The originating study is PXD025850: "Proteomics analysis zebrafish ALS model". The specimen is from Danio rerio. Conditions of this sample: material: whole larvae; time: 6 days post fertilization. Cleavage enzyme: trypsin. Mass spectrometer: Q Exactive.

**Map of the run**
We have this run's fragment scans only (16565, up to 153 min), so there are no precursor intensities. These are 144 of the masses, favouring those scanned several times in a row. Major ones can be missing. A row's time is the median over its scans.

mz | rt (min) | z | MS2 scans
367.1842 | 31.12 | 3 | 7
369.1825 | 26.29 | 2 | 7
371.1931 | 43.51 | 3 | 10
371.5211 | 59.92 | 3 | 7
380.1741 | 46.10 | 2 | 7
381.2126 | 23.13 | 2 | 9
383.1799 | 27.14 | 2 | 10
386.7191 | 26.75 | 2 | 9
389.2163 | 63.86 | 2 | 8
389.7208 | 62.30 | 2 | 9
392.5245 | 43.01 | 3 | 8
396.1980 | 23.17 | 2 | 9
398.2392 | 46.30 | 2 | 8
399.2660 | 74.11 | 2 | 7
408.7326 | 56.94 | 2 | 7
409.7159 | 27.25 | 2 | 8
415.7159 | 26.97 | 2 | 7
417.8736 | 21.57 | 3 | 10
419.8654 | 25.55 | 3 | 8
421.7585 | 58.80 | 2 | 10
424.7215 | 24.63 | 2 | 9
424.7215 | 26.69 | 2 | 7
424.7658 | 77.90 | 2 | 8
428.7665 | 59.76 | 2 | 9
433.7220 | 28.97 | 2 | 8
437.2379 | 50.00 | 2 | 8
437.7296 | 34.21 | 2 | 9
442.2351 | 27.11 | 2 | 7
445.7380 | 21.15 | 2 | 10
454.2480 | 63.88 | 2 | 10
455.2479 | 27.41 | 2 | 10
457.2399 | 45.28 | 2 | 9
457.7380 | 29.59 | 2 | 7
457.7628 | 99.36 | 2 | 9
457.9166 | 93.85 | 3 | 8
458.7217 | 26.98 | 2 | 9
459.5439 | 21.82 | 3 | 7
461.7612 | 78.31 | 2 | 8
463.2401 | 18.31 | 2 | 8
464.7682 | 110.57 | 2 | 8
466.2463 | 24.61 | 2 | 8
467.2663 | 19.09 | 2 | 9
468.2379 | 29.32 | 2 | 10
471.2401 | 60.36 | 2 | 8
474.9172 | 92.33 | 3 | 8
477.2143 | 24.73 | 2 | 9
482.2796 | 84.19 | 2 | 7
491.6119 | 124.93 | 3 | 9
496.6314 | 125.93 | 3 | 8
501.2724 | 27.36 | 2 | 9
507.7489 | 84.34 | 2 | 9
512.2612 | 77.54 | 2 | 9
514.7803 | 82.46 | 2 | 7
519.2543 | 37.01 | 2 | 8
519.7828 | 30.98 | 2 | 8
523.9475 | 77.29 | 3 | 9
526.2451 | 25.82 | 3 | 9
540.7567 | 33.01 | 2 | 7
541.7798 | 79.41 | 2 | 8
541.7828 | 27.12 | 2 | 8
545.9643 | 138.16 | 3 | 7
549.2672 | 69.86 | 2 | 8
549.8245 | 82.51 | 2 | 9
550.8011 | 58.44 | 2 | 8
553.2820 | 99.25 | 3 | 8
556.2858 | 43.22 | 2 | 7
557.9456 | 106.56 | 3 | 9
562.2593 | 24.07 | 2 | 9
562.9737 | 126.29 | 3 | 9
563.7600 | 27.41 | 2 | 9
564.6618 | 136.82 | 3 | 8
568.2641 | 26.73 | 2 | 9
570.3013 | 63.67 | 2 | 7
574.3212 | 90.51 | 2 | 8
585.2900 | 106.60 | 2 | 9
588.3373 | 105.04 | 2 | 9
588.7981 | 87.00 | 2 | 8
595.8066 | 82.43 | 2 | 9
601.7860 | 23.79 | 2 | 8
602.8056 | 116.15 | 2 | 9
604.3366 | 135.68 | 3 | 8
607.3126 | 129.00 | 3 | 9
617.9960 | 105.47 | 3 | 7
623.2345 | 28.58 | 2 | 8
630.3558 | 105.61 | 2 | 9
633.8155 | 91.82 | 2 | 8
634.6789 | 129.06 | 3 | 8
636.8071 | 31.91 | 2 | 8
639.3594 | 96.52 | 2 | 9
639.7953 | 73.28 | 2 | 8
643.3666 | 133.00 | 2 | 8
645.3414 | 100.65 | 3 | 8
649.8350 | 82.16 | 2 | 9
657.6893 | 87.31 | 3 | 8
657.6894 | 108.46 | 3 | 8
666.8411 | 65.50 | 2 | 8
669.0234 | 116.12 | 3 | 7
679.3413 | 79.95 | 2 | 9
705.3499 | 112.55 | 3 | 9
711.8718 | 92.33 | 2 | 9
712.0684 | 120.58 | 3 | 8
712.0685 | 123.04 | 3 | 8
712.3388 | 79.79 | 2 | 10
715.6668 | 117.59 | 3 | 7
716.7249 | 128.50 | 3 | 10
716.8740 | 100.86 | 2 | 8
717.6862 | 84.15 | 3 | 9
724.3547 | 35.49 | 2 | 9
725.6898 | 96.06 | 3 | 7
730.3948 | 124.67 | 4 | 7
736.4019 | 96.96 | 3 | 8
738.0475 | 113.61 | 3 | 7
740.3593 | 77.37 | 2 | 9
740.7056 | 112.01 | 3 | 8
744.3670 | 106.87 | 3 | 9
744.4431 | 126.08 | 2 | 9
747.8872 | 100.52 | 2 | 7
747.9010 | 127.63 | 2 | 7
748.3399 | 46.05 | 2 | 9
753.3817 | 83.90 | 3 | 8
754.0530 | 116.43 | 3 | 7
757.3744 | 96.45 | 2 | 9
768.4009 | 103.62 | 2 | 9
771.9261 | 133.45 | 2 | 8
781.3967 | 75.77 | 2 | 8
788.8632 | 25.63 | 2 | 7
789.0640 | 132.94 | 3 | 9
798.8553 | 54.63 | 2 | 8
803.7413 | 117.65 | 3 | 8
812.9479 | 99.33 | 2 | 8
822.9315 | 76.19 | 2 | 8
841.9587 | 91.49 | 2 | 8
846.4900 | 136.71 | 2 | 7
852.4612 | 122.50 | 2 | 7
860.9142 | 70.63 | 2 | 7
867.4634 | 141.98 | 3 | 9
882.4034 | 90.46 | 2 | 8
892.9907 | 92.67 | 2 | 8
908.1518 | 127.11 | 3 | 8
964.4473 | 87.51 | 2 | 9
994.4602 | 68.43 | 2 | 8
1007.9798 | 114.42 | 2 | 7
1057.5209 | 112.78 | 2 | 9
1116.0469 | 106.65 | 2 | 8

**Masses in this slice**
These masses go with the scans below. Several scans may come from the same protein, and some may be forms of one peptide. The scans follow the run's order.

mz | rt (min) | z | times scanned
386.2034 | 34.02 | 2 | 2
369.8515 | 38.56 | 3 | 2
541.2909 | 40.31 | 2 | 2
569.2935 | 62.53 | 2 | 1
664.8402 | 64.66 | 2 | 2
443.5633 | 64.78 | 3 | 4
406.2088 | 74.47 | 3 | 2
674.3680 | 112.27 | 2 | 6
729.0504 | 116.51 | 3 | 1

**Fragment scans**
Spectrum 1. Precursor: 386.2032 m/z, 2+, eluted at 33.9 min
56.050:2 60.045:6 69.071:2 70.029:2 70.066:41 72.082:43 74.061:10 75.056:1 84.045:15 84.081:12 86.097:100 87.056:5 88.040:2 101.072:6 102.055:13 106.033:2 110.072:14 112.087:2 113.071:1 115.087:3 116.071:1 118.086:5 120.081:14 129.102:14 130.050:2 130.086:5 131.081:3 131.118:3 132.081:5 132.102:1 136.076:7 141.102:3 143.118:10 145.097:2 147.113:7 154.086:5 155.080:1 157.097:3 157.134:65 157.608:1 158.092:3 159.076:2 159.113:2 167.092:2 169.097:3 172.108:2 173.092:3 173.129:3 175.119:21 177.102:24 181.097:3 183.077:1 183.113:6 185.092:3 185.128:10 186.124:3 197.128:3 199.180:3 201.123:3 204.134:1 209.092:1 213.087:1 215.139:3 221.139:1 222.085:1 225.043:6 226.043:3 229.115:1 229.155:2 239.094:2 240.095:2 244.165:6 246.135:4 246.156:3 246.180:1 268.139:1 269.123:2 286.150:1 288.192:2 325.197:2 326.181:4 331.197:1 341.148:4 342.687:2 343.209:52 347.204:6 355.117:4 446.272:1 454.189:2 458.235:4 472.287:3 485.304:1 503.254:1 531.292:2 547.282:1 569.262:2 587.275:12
Candidate: AIEDPAR
Reliability: probable, 95%
From: Echinoderm microtubule-associated protein-like 2 (eml2, Q4KMH7)
Assigned peaks:
m/z 70.066: immonium P
m/z 84.045: immonium E-H2O
m/z 86.097: immonium L/I
m/z 88.040: immonium D
m/z 102.055: immonium E
m/z 112.087: immonium R-NH3
m/z 141.102: PA-CO internal
m/z 157.134: a2
m/z 158.092: y1-NH3
m/z 169.097: PA internal
m/z 175.119: y1
m/z 185.092: DP-CO internal
m/z 185.128: b2
m/z 213.087: DP internal
m/z 246.156: y2
m/z 325.197: y3-H2O
m/z 326.181: y3-NH3
m/z 343.209: y3
m/z 458.235: y4
m/z 569.262: y5-H2O
m/z 587.275: y5

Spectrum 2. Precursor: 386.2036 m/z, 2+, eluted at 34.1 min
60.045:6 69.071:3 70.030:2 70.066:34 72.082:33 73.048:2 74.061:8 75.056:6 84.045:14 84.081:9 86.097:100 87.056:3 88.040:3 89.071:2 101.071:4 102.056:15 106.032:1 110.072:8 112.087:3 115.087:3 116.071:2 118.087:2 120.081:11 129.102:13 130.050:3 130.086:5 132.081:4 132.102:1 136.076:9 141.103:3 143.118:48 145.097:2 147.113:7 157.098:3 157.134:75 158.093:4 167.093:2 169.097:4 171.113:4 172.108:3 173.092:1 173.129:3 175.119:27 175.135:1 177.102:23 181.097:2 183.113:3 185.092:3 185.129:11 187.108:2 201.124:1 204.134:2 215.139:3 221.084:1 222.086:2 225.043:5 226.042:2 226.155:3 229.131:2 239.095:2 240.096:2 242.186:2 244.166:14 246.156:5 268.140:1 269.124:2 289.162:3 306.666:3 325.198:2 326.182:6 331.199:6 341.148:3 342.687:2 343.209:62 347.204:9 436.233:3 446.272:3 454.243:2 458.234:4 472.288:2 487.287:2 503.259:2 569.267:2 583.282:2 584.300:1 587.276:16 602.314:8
The same precursor as scan 1 and at about the same time. Recurring here: that scan's b2, y1, y2, y3, y4 and y5.
Candidate: AIEDPAR
Reliability: confident, 98%
From: Echinoderm microtubule-associated protein-like 2 (eml2, Q4KMH7)
Assigned peaks:
m/z 70.066: immonium P
m/z 84.045: immonium E-H2O
m/z 86.097: immonium L/I
m/z 88.040: immonium D
m/z 102.056: immonium E
m/z 112.087: immonium R-NH3
m/z 141.103: PA-CO internal
m/z 157.134: a2
m/z 158.093: y1-NH3
m/z 169.097: PA internal
m/z 175.119: y1
m/z 185.129: b2
m/z 229.131: y2-NH3
m/z 246.156: y2
m/z 325.198: y3-H2O
m/z 326.182: y3-NH3
m/z 343.209: y3
m/z 458.234: y4
m/z 569.267: y5-H2O
m/z 587.276: y5

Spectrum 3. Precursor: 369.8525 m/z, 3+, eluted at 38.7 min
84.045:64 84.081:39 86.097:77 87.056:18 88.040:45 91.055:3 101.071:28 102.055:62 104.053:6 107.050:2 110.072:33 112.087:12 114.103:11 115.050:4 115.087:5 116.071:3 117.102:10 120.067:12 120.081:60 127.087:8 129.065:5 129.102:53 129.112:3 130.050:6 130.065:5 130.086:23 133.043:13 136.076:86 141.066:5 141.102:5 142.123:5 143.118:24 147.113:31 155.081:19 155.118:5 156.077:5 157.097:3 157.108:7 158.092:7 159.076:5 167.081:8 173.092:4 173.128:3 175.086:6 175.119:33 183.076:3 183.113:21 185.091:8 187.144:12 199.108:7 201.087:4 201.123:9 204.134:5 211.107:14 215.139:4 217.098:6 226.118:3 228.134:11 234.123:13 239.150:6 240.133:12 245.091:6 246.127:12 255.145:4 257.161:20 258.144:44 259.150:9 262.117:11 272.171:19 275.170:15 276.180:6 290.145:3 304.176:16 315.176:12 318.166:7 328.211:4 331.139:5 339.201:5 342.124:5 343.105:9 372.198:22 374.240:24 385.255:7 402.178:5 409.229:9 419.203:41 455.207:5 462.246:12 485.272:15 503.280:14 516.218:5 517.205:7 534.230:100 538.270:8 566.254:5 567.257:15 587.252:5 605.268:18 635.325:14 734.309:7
Candidate: RFDDAEVQK
Reliability: confident, 99%
From: Stress-70 protein, mitochondrial (hspa9, Q5XJ12)
Assigned peaks:
m/z 84.045: immonium E-H2O
m/z 84.081: immonium K-NH3
m/z 88.040: immonium D
m/z 101.071: immonium Q
m/z 102.055: immonium E
m/z 112.087: immonium R-NH3
m/z 120.081: immonium F
m/z 129.102: y1-H2O
m/z 129.112: a1
m/z 130.086: y1-NH3
m/z 147.113: y1
m/z 257.161: y2-H2O
m/z 258.144: y2-NH3
m/z 275.170: y2
m/z 276.180: a2
m/z 304.176: b2
m/z 374.240: y3
m/z 402.178: b3-NH3
m/z 419.203: b3
m/z 485.272: y4-H2O
m/z 503.280: y4
m/z 516.218: b4-H2O
m/z 517.205: b4-NH3
m/z 534.230: b4
m/z 587.252: b5-H2O
m/z 605.268: b5
m/z 734.309: b6

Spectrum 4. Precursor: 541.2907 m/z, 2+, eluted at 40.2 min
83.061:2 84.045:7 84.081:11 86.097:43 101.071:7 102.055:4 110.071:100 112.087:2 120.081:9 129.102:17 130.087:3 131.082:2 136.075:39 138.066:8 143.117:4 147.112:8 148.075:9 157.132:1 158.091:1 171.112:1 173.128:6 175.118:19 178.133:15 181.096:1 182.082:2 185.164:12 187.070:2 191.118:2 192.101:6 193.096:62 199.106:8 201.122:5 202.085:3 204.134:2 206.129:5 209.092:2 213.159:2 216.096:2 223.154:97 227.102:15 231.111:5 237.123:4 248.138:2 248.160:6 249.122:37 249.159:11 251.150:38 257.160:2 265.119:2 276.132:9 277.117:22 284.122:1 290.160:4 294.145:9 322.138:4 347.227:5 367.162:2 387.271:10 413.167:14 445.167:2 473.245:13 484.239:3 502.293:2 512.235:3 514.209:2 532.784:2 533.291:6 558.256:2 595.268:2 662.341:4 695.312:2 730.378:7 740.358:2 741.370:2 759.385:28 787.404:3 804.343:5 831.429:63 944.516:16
Candidate: HITNNDIVR
Reliability: confident, 99%
From: Echinoderm microtubule-associated protein-like 2 (eml2, Q4KMH7)
Assigned peaks:
m/z 86.097: immonium L/I
m/z 110.071: immonium H
m/z 112.087: immonium R-NH3
m/z 158.091: y1-NH3
m/z 175.118: y1
m/z 185.164: IV-CO internal
m/z 213.159: IV internal
m/z 216.096: TN internal
m/z 223.154: a2
m/z 251.150: b2
m/z 257.160: y2-NH3
m/z 387.271: y3
m/z 445.167: TNND internal
m/z 502.293: y4
m/z 532.784: precursor-NH3++
m/z 695.312: b6
m/z 730.378: y6
m/z 831.429: y7
m/z 944.516: y8

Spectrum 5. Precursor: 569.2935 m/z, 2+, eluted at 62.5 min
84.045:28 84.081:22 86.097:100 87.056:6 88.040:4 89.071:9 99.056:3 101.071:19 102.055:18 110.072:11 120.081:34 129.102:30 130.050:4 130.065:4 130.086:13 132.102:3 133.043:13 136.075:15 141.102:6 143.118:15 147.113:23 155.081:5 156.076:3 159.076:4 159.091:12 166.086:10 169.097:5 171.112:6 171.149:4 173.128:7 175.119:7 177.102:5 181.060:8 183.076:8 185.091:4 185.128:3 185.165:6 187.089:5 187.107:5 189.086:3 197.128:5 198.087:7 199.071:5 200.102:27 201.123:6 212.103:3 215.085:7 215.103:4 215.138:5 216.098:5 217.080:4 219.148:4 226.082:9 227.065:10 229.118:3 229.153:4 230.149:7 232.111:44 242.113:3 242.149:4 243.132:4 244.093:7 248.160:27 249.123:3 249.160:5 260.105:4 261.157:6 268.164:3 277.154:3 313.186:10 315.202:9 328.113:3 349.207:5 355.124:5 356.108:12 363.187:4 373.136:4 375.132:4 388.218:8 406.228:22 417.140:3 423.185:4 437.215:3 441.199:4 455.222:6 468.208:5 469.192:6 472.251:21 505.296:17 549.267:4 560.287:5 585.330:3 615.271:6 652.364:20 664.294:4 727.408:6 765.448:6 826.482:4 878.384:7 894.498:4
Candidate: QDELFVGTTK
Reliability: confident, 99%
From: Echinoderm microtubule-associated protein-like 2 (eml2, Q4KMH7)
Assigned peaks:
m/z 84.045: immonium E-H2O
m/z 84.081: immonium K-NH3
m/z 86.097: immonium L/I
m/z 88.040: immonium D
m/z 101.071: a1
m/z 102.055: immonium E
m/z 120.081: immonium F
m/z 129.102: y1-H2O
m/z 130.086: y1-NH3
m/z 147.113: y1
m/z 159.076: GT internal
m/z 215.138: EL-CO internal
m/z 216.098: a2
m/z 226.082: b2-H2O
m/z 227.065: b2-NH3
m/z 230.149: y2-H2O
m/z 243.132: EL internal
m/z 244.093: b2
m/z 248.160: y2
m/z 261.157: LF internal
m/z 349.207: y3
m/z 355.124: b3-H2O
m/z 356.108: b3-NH3
m/z 373.136: b3
m/z 388.218: y4-H2O
m/z 406.228: y4
m/z 468.208: b4-H2O
m/z 469.192: b4-NH3
m/z 505.296: y5
m/z 560.287: precursor-H2O++
m/z 615.271: b5-H2O
m/z 652.364: y6
m/z 765.448: y7
m/z 894.498: y8

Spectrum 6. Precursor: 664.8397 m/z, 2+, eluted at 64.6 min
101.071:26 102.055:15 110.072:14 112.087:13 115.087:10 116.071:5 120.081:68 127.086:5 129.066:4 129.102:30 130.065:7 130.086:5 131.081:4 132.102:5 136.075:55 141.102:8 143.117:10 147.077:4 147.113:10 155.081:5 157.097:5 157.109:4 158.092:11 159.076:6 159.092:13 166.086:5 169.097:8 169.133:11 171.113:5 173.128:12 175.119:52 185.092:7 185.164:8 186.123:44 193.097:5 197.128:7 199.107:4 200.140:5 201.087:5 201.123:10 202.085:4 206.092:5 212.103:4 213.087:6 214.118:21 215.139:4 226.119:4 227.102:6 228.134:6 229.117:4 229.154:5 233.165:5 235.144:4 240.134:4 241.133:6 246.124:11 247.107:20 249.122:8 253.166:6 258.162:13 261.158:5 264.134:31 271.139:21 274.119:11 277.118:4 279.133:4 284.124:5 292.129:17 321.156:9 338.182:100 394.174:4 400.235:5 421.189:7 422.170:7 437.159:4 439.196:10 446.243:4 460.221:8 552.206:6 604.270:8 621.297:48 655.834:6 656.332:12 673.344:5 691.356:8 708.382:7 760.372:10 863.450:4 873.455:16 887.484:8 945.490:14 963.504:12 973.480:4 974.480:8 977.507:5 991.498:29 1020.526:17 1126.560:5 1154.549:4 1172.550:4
Candidate: QYFLRPGEYR
Reliability: confident, 99%
From: Crystallin, gamma MX,-like 2 (crygmxl2, Q4VBU2)
Assigned peaks:
m/z 101.071: a1
m/z 102.055: immonium E
m/z 112.087: immonium R-NH3
m/z 120.081: immonium F
m/z 127.086: PG-CO internal
m/z 136.075: immonium Y
m/z 155.081: PG internal
m/z 157.109: y1-H2O
m/z 158.092: y1-NH3
m/z 175.119: y1
m/z 233.165: FL-CO internal
m/z 261.158: FL internal
m/z 264.134: a2
m/z 274.119: b2-H2O
m/z 284.124: PGE internal
m/z 292.129: b2
m/z 321.156: y2-NH3
m/z 338.182: y2
m/z 421.189: b3-H2O
m/z 422.170: b3-NH3
m/z 439.196: b3
m/z 604.270: y5-NH3
m/z 621.297: y5
m/z 655.834: precursor-H2O++
m/z 656.332: precursor-NH3++
m/z 691.356: b5-NH3
m/z 708.382: b5
m/z 760.372: y6-NH3
m/z 873.455: y7-NH3
m/z 963.504: a8
m/z 973.480: b8-H2O
m/z 974.480: b8-NH3
m/z 991.498: b8
m/z 1020.526: y8-NH3

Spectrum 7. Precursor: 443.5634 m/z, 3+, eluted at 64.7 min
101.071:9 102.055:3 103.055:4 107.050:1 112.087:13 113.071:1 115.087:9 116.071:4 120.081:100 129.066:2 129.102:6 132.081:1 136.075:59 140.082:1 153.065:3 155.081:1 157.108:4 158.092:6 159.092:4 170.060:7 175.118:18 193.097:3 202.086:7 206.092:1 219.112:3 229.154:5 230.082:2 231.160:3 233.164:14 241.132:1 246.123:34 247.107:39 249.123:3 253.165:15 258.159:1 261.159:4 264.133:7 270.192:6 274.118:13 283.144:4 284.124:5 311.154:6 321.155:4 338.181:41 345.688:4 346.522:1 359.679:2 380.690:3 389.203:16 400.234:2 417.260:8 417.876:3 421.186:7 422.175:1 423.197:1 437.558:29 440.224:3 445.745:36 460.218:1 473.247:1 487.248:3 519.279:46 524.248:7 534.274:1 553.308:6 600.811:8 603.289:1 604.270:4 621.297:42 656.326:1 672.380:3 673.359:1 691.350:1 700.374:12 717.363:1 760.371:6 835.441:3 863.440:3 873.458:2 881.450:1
Same neutral mass as scan 6, in a different charge state and at about the same time. Shared peaks include that scan's y1, y2 and y5.
Candidate: QYFLRPGEYR
Reliability: confident, 99%
From: Crystallin, gamma MX,-like 2 (crygmxl2, Q4VBU2)
Assigned peaks:
m/z 101.071: a1
m/z 102.055: immonium E
m/z 112.087: immonium R-NH3
m/z 120.081: immonium F
m/z 136.075: immonium Y
m/z 155.081: PG internal
m/z 157.108: y1-H2O
m/z 158.092: y1-NH3
m/z 175.118: y1
m/z 233.164: FL-CO internal
m/z 261.159: FL internal
m/z 264.133: a2
m/z 270.192: LR internal
m/z 274.118: b2-H2O
m/z 284.124: PGE internal
m/z 311.154: y5++
m/z 321.155: y2-NH3
m/z 338.181: y2
m/z 345.688: b5-H2O++
m/z 346.522: y8+++
m/z 380.690: y6-NH3++
m/z 389.203: y6++
m/z 417.260: FLR internal
m/z 421.186: b3-H2O
m/z 422.175: b3-NH3
m/z 437.558: precursor-H2O+++
m/z 440.224: RPGE internal
m/z 445.745: y7++
m/z 487.248: b8-H2O++
m/z 519.279: y8++
m/z 524.248: y4
m/z 534.274: b4-H2O
m/z 600.811: y9++
m/z 603.289: y5-H2O
m/z 604.270: y5-NH3
m/z 621.297: y5
m/z 691.350: b5-NH3
m/z 760.371: y6-NH3
m/z 873.458: y7-NH3

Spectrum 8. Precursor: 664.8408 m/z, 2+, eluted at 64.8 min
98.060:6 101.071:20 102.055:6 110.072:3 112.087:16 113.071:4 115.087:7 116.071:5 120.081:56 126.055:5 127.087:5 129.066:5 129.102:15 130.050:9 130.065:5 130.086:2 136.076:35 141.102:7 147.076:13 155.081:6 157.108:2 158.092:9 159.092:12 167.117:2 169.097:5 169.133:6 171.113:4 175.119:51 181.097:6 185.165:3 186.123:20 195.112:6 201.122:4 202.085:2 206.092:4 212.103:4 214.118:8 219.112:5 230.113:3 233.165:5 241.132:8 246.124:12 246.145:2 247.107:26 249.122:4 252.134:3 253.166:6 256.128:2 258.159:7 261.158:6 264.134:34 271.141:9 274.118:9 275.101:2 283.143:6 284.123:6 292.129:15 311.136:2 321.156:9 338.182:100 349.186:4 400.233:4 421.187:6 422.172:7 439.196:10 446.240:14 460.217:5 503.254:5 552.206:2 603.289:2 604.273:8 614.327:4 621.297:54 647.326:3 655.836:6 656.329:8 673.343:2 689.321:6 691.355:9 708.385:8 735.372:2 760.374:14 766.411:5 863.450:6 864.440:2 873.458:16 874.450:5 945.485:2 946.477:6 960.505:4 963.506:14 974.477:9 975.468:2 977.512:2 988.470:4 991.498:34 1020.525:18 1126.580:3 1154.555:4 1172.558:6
Same neutral mass as scan 7, at another charge and at about the same time. Shared peaks include that scan's y1, y2 and y5.
Candidate: QYFLRPGEYR
Reliability: confident, 98%
From: Crystallin, gamma MX,-like 2 (crygmxl2, Q4VBU2)
Assigned peaks:
m/z 101.071: a1
m/z 102.055: immonium E
m/z 112.087: immonium R-NH3
m/z 120.081: immonium F
m/z 127.087: PG-CO internal
m/z 136.076: immonium Y
m/z 155.081: PG internal
m/z 157.108: y1-H2O
m/z 158.092: y1-NH3
m/z 175.119: y1
m/z 233.165: FL-CO internal
m/z 261.158: FL internal
m/z 264.134: a2
m/z 274.118: b2-H2O
m/z 275.101: b2-NH3
m/z 283.143: YF-CO internal
m/z 284.123: PGE internal
m/z 292.129: b2
m/z 311.136: YF internal
m/z 321.156: y2-NH3
m/z 338.182: y2
m/z 421.187: b3-H2O
m/z 422.172: b3-NH3
m/z 439.196: b3
m/z 603.289: y5-H2O
m/z 604.273: y5-NH3
m/z 621.297: y5
m/z 655.836: precursor-H2O++
m/z 656.329: precursor-NH3++
m/z 691.355: b5-NH3
m/z 708.385: b5
m/z 760.374: y6-NH3
m/z 873.458: y7-NH3
m/z 963.506: a8
m/z 974.477: b8-NH3
m/z 991.498: b8
m/z 1020.525: y8-NH3
m/z 1154.555: b9

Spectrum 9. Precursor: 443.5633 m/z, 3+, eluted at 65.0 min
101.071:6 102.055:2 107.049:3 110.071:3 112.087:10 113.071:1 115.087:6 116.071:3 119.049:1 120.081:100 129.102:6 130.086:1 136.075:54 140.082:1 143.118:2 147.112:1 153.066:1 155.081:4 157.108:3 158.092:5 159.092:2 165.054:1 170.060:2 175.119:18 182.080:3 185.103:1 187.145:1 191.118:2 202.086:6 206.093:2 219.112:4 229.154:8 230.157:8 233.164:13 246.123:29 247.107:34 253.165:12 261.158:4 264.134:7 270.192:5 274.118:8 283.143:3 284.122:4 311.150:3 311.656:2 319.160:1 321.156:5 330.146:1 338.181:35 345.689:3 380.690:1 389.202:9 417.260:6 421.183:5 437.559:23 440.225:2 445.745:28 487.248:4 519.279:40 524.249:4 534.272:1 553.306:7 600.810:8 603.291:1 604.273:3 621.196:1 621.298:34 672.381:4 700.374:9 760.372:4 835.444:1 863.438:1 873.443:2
The same precursor as scan 7 and at about the same time. Shared peaks include that scan's y2, y4, y5, y5++, y6++, y7++, y8++ and y9++.
Candidate: QYFLRPGEYR
Reliability: confident, 99%
From: Crystallin, gamma MX,-like 2 (crygmxl2, Q4VBU2)
Assigned peaks:
m/z 101.071: a1
m/z 102.055: immonium E
m/z 112.087: immonium R-NH3
m/z 120.081: immonium F
m/z 136.075: immonium Y
m/z 155.081: PG internal
m/z 157.108: y1-H2O
m/z 158.092: y1-NH3
m/z 175.119: y1
m/z 233.164: FL-CO internal
m/z 261.158: FL internal
m/z 264.134: a2
m/z 270.192: LR internal
m/z 274.118: b2-H2O
m/z 284.122: PGE internal
m/z 311.150: y5++
m/z 321.156: y2-NH3
m/z 338.181: y2
m/z 345.689: b5-H2O++
m/z 380.690: y6-NH3++
m/z 389.202: y6++
m/z 417.260: FLR internal
m/z 421.183: b3-H2O
m/z 437.559: precursor-H2O+++
m/z 440.225: RPGE internal
m/z 445.745: y7++
m/z 487.248: b8-H2O++
m/z 519.279: y8++
m/z 524.249: y4
m/z 534.272: b4-H2O
m/z 600.810: y9++
m/z 603.291: y5-H2O
m/z 604.273: y5-NH3
m/z 621.298: y5
m/z 760.372: y6-NH3

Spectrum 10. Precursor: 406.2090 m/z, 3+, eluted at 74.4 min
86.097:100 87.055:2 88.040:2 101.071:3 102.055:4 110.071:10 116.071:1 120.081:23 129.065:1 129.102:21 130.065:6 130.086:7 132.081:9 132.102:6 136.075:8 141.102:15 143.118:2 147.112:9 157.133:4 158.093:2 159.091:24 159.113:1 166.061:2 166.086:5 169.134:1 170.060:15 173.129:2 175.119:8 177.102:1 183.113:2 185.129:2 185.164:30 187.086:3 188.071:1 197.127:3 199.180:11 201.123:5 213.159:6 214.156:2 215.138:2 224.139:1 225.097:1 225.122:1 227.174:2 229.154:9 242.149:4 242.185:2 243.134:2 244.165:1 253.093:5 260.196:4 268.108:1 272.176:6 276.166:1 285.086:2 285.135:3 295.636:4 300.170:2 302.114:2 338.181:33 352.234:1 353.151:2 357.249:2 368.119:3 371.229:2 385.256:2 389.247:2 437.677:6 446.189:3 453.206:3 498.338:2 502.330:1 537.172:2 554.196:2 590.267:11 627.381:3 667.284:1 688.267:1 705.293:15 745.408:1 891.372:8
Candidate: VLLWDHDYR
Reliability: confident, 99%
From: Echinoderm microtubule-associated protein-like 2 (eml2, Q4KMH7)
Assigned peaks:
m/z 86.097: immonium L/I
m/z 88.040: immonium D
m/z 110.071: immonium H
m/z 136.075: immonium Y
m/z 158.093: y1-NH3
m/z 159.091: immonium W
m/z 175.119: y1
m/z 185.164: a2
m/z 199.180: LL-CO internal
m/z 213.159: b2
m/z 225.097: DH-CO internal
m/z 227.174: LL internal
m/z 253.093: DH internal
m/z 272.176: LW-CO internal
m/z 295.636: y4++
m/z 300.170: LW internal
m/z 302.114: WD internal
m/z 338.181: y2
m/z 353.151: y5++
m/z 368.119: DHD internal
m/z 437.677: y6-NH3++
m/z 446.189: y6++
m/z 453.206: y3
m/z 554.196: WDHD internal
m/z 590.267: y4
m/z 688.267: y5-NH3
m/z 705.293: y5
m/z 891.372: y6

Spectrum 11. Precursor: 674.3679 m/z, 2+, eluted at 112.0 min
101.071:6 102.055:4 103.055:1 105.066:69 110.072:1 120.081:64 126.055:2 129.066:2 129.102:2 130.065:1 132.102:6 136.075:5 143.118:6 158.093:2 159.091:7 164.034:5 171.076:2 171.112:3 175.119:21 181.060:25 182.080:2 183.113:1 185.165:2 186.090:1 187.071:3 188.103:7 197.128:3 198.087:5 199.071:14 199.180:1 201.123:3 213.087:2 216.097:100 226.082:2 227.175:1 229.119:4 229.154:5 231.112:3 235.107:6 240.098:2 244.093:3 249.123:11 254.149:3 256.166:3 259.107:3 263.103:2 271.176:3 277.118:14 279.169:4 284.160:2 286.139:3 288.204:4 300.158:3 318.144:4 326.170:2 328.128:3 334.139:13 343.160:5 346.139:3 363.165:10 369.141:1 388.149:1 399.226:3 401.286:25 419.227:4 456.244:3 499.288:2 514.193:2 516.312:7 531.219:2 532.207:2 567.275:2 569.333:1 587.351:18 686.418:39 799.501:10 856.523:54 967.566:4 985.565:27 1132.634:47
Candidate: SQFEGIVADLIR
Reliability: confident, 99%
From: Stress-70 protein, mitochondrial (hspa9, Q5XJ12)
Assigned peaks:
m/z 101.071: immonium Q
m/z 102.055: immonium E
m/z 120.081: immonium F
m/z 143.118: GI-CO internal
m/z 158.093: y1-NH3
m/z 171.112: GI internal
m/z 175.119: y1
m/z 187.071: EG internal
m/z 188.103: a2
m/z 198.087: b2-H2O
m/z 199.071: b2-NH3
m/z 199.180: LI-CO internal
m/z 201.123: DL-CO internal
m/z 216.097: b2
m/z 227.175: LI internal
m/z 229.119: DL internal
m/z 249.123: FE-CO internal
m/z 259.107: FE-H2O internal
m/z 271.176: y2-NH3
m/z 277.118: FE internal
m/z 286.139: VAD internal
m/z 288.204: y2
m/z 334.139: FEG internal
m/z 346.139: b3-NH3
m/z 363.165: b3
m/z 399.226: EGIV internal
m/z 401.286: y3
m/z 499.288: y4-NH3
m/z 516.312: y4
m/z 531.219: b5-H2O
m/z 532.207: b5-NH3
m/z 587.351: y5
m/z 686.418: y6
m/z 799.501: y7
m/z 856.523: y8
m/z 985.565: y9
m/z 1132.634: y10

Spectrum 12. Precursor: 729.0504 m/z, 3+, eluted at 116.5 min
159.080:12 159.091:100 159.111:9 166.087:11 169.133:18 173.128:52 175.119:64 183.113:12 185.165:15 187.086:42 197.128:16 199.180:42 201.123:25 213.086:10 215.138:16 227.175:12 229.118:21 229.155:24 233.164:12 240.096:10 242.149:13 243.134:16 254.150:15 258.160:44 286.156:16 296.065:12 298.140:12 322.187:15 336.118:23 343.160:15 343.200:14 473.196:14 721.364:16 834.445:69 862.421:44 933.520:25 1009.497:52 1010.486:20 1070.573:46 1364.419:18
Candidate: VWDSVSLNTLHVIGAGVFDR
Reliability: probable, 90%
From: Echinoderm microtubule-associated protein-like 2 (eml2, Q4KMH7)
Assigned peaks:
m/z 159.091: immonium W
m/z 175.119: y1
m/z 242.149: IGA internal
m/z 258.160: a2
m/z 286.156: b2
m/z 721.364: y7
m/z 834.445: y8
m/z 933.520: y9
m/z 1070.573: y10

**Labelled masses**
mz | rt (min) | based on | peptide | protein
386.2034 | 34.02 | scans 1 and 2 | AIEDPAR | eml2
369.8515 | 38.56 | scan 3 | RFDDAEVQK | hspa9
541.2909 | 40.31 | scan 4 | HITNNDIVR | eml2
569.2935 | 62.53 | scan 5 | QDELFVGTTK | eml2
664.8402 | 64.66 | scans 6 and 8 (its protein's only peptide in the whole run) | QYFLRPGEYR | crygmxl2 (rests on one peptide)
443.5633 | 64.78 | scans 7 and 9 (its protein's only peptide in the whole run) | QYFLRPGEYR | crygmxl2 (rests on one peptide)
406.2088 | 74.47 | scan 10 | VLLWDHDYR | eml2
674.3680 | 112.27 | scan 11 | SQFEGIVADLIR | hspa9
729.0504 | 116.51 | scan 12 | VWDSVSLNTLHVIGAGVFDR | eml2

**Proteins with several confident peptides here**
- Scans 1, 2, 4, 5, 10 and 12: 5 peptides of Echinoderm microtubule-associated protein-like 2 (eml2, Q4KMH7). These scans cover residues 297-316, 474-482, 504-513, 572-578 and 696-704 of its 805 residues.
- Scans 3 and 11: 2 peptides of Stress-70 protein, mitochondrial (hspa9, Q5XJ12). These scans cover residues 130-138 and 352-363 of its 682 residues.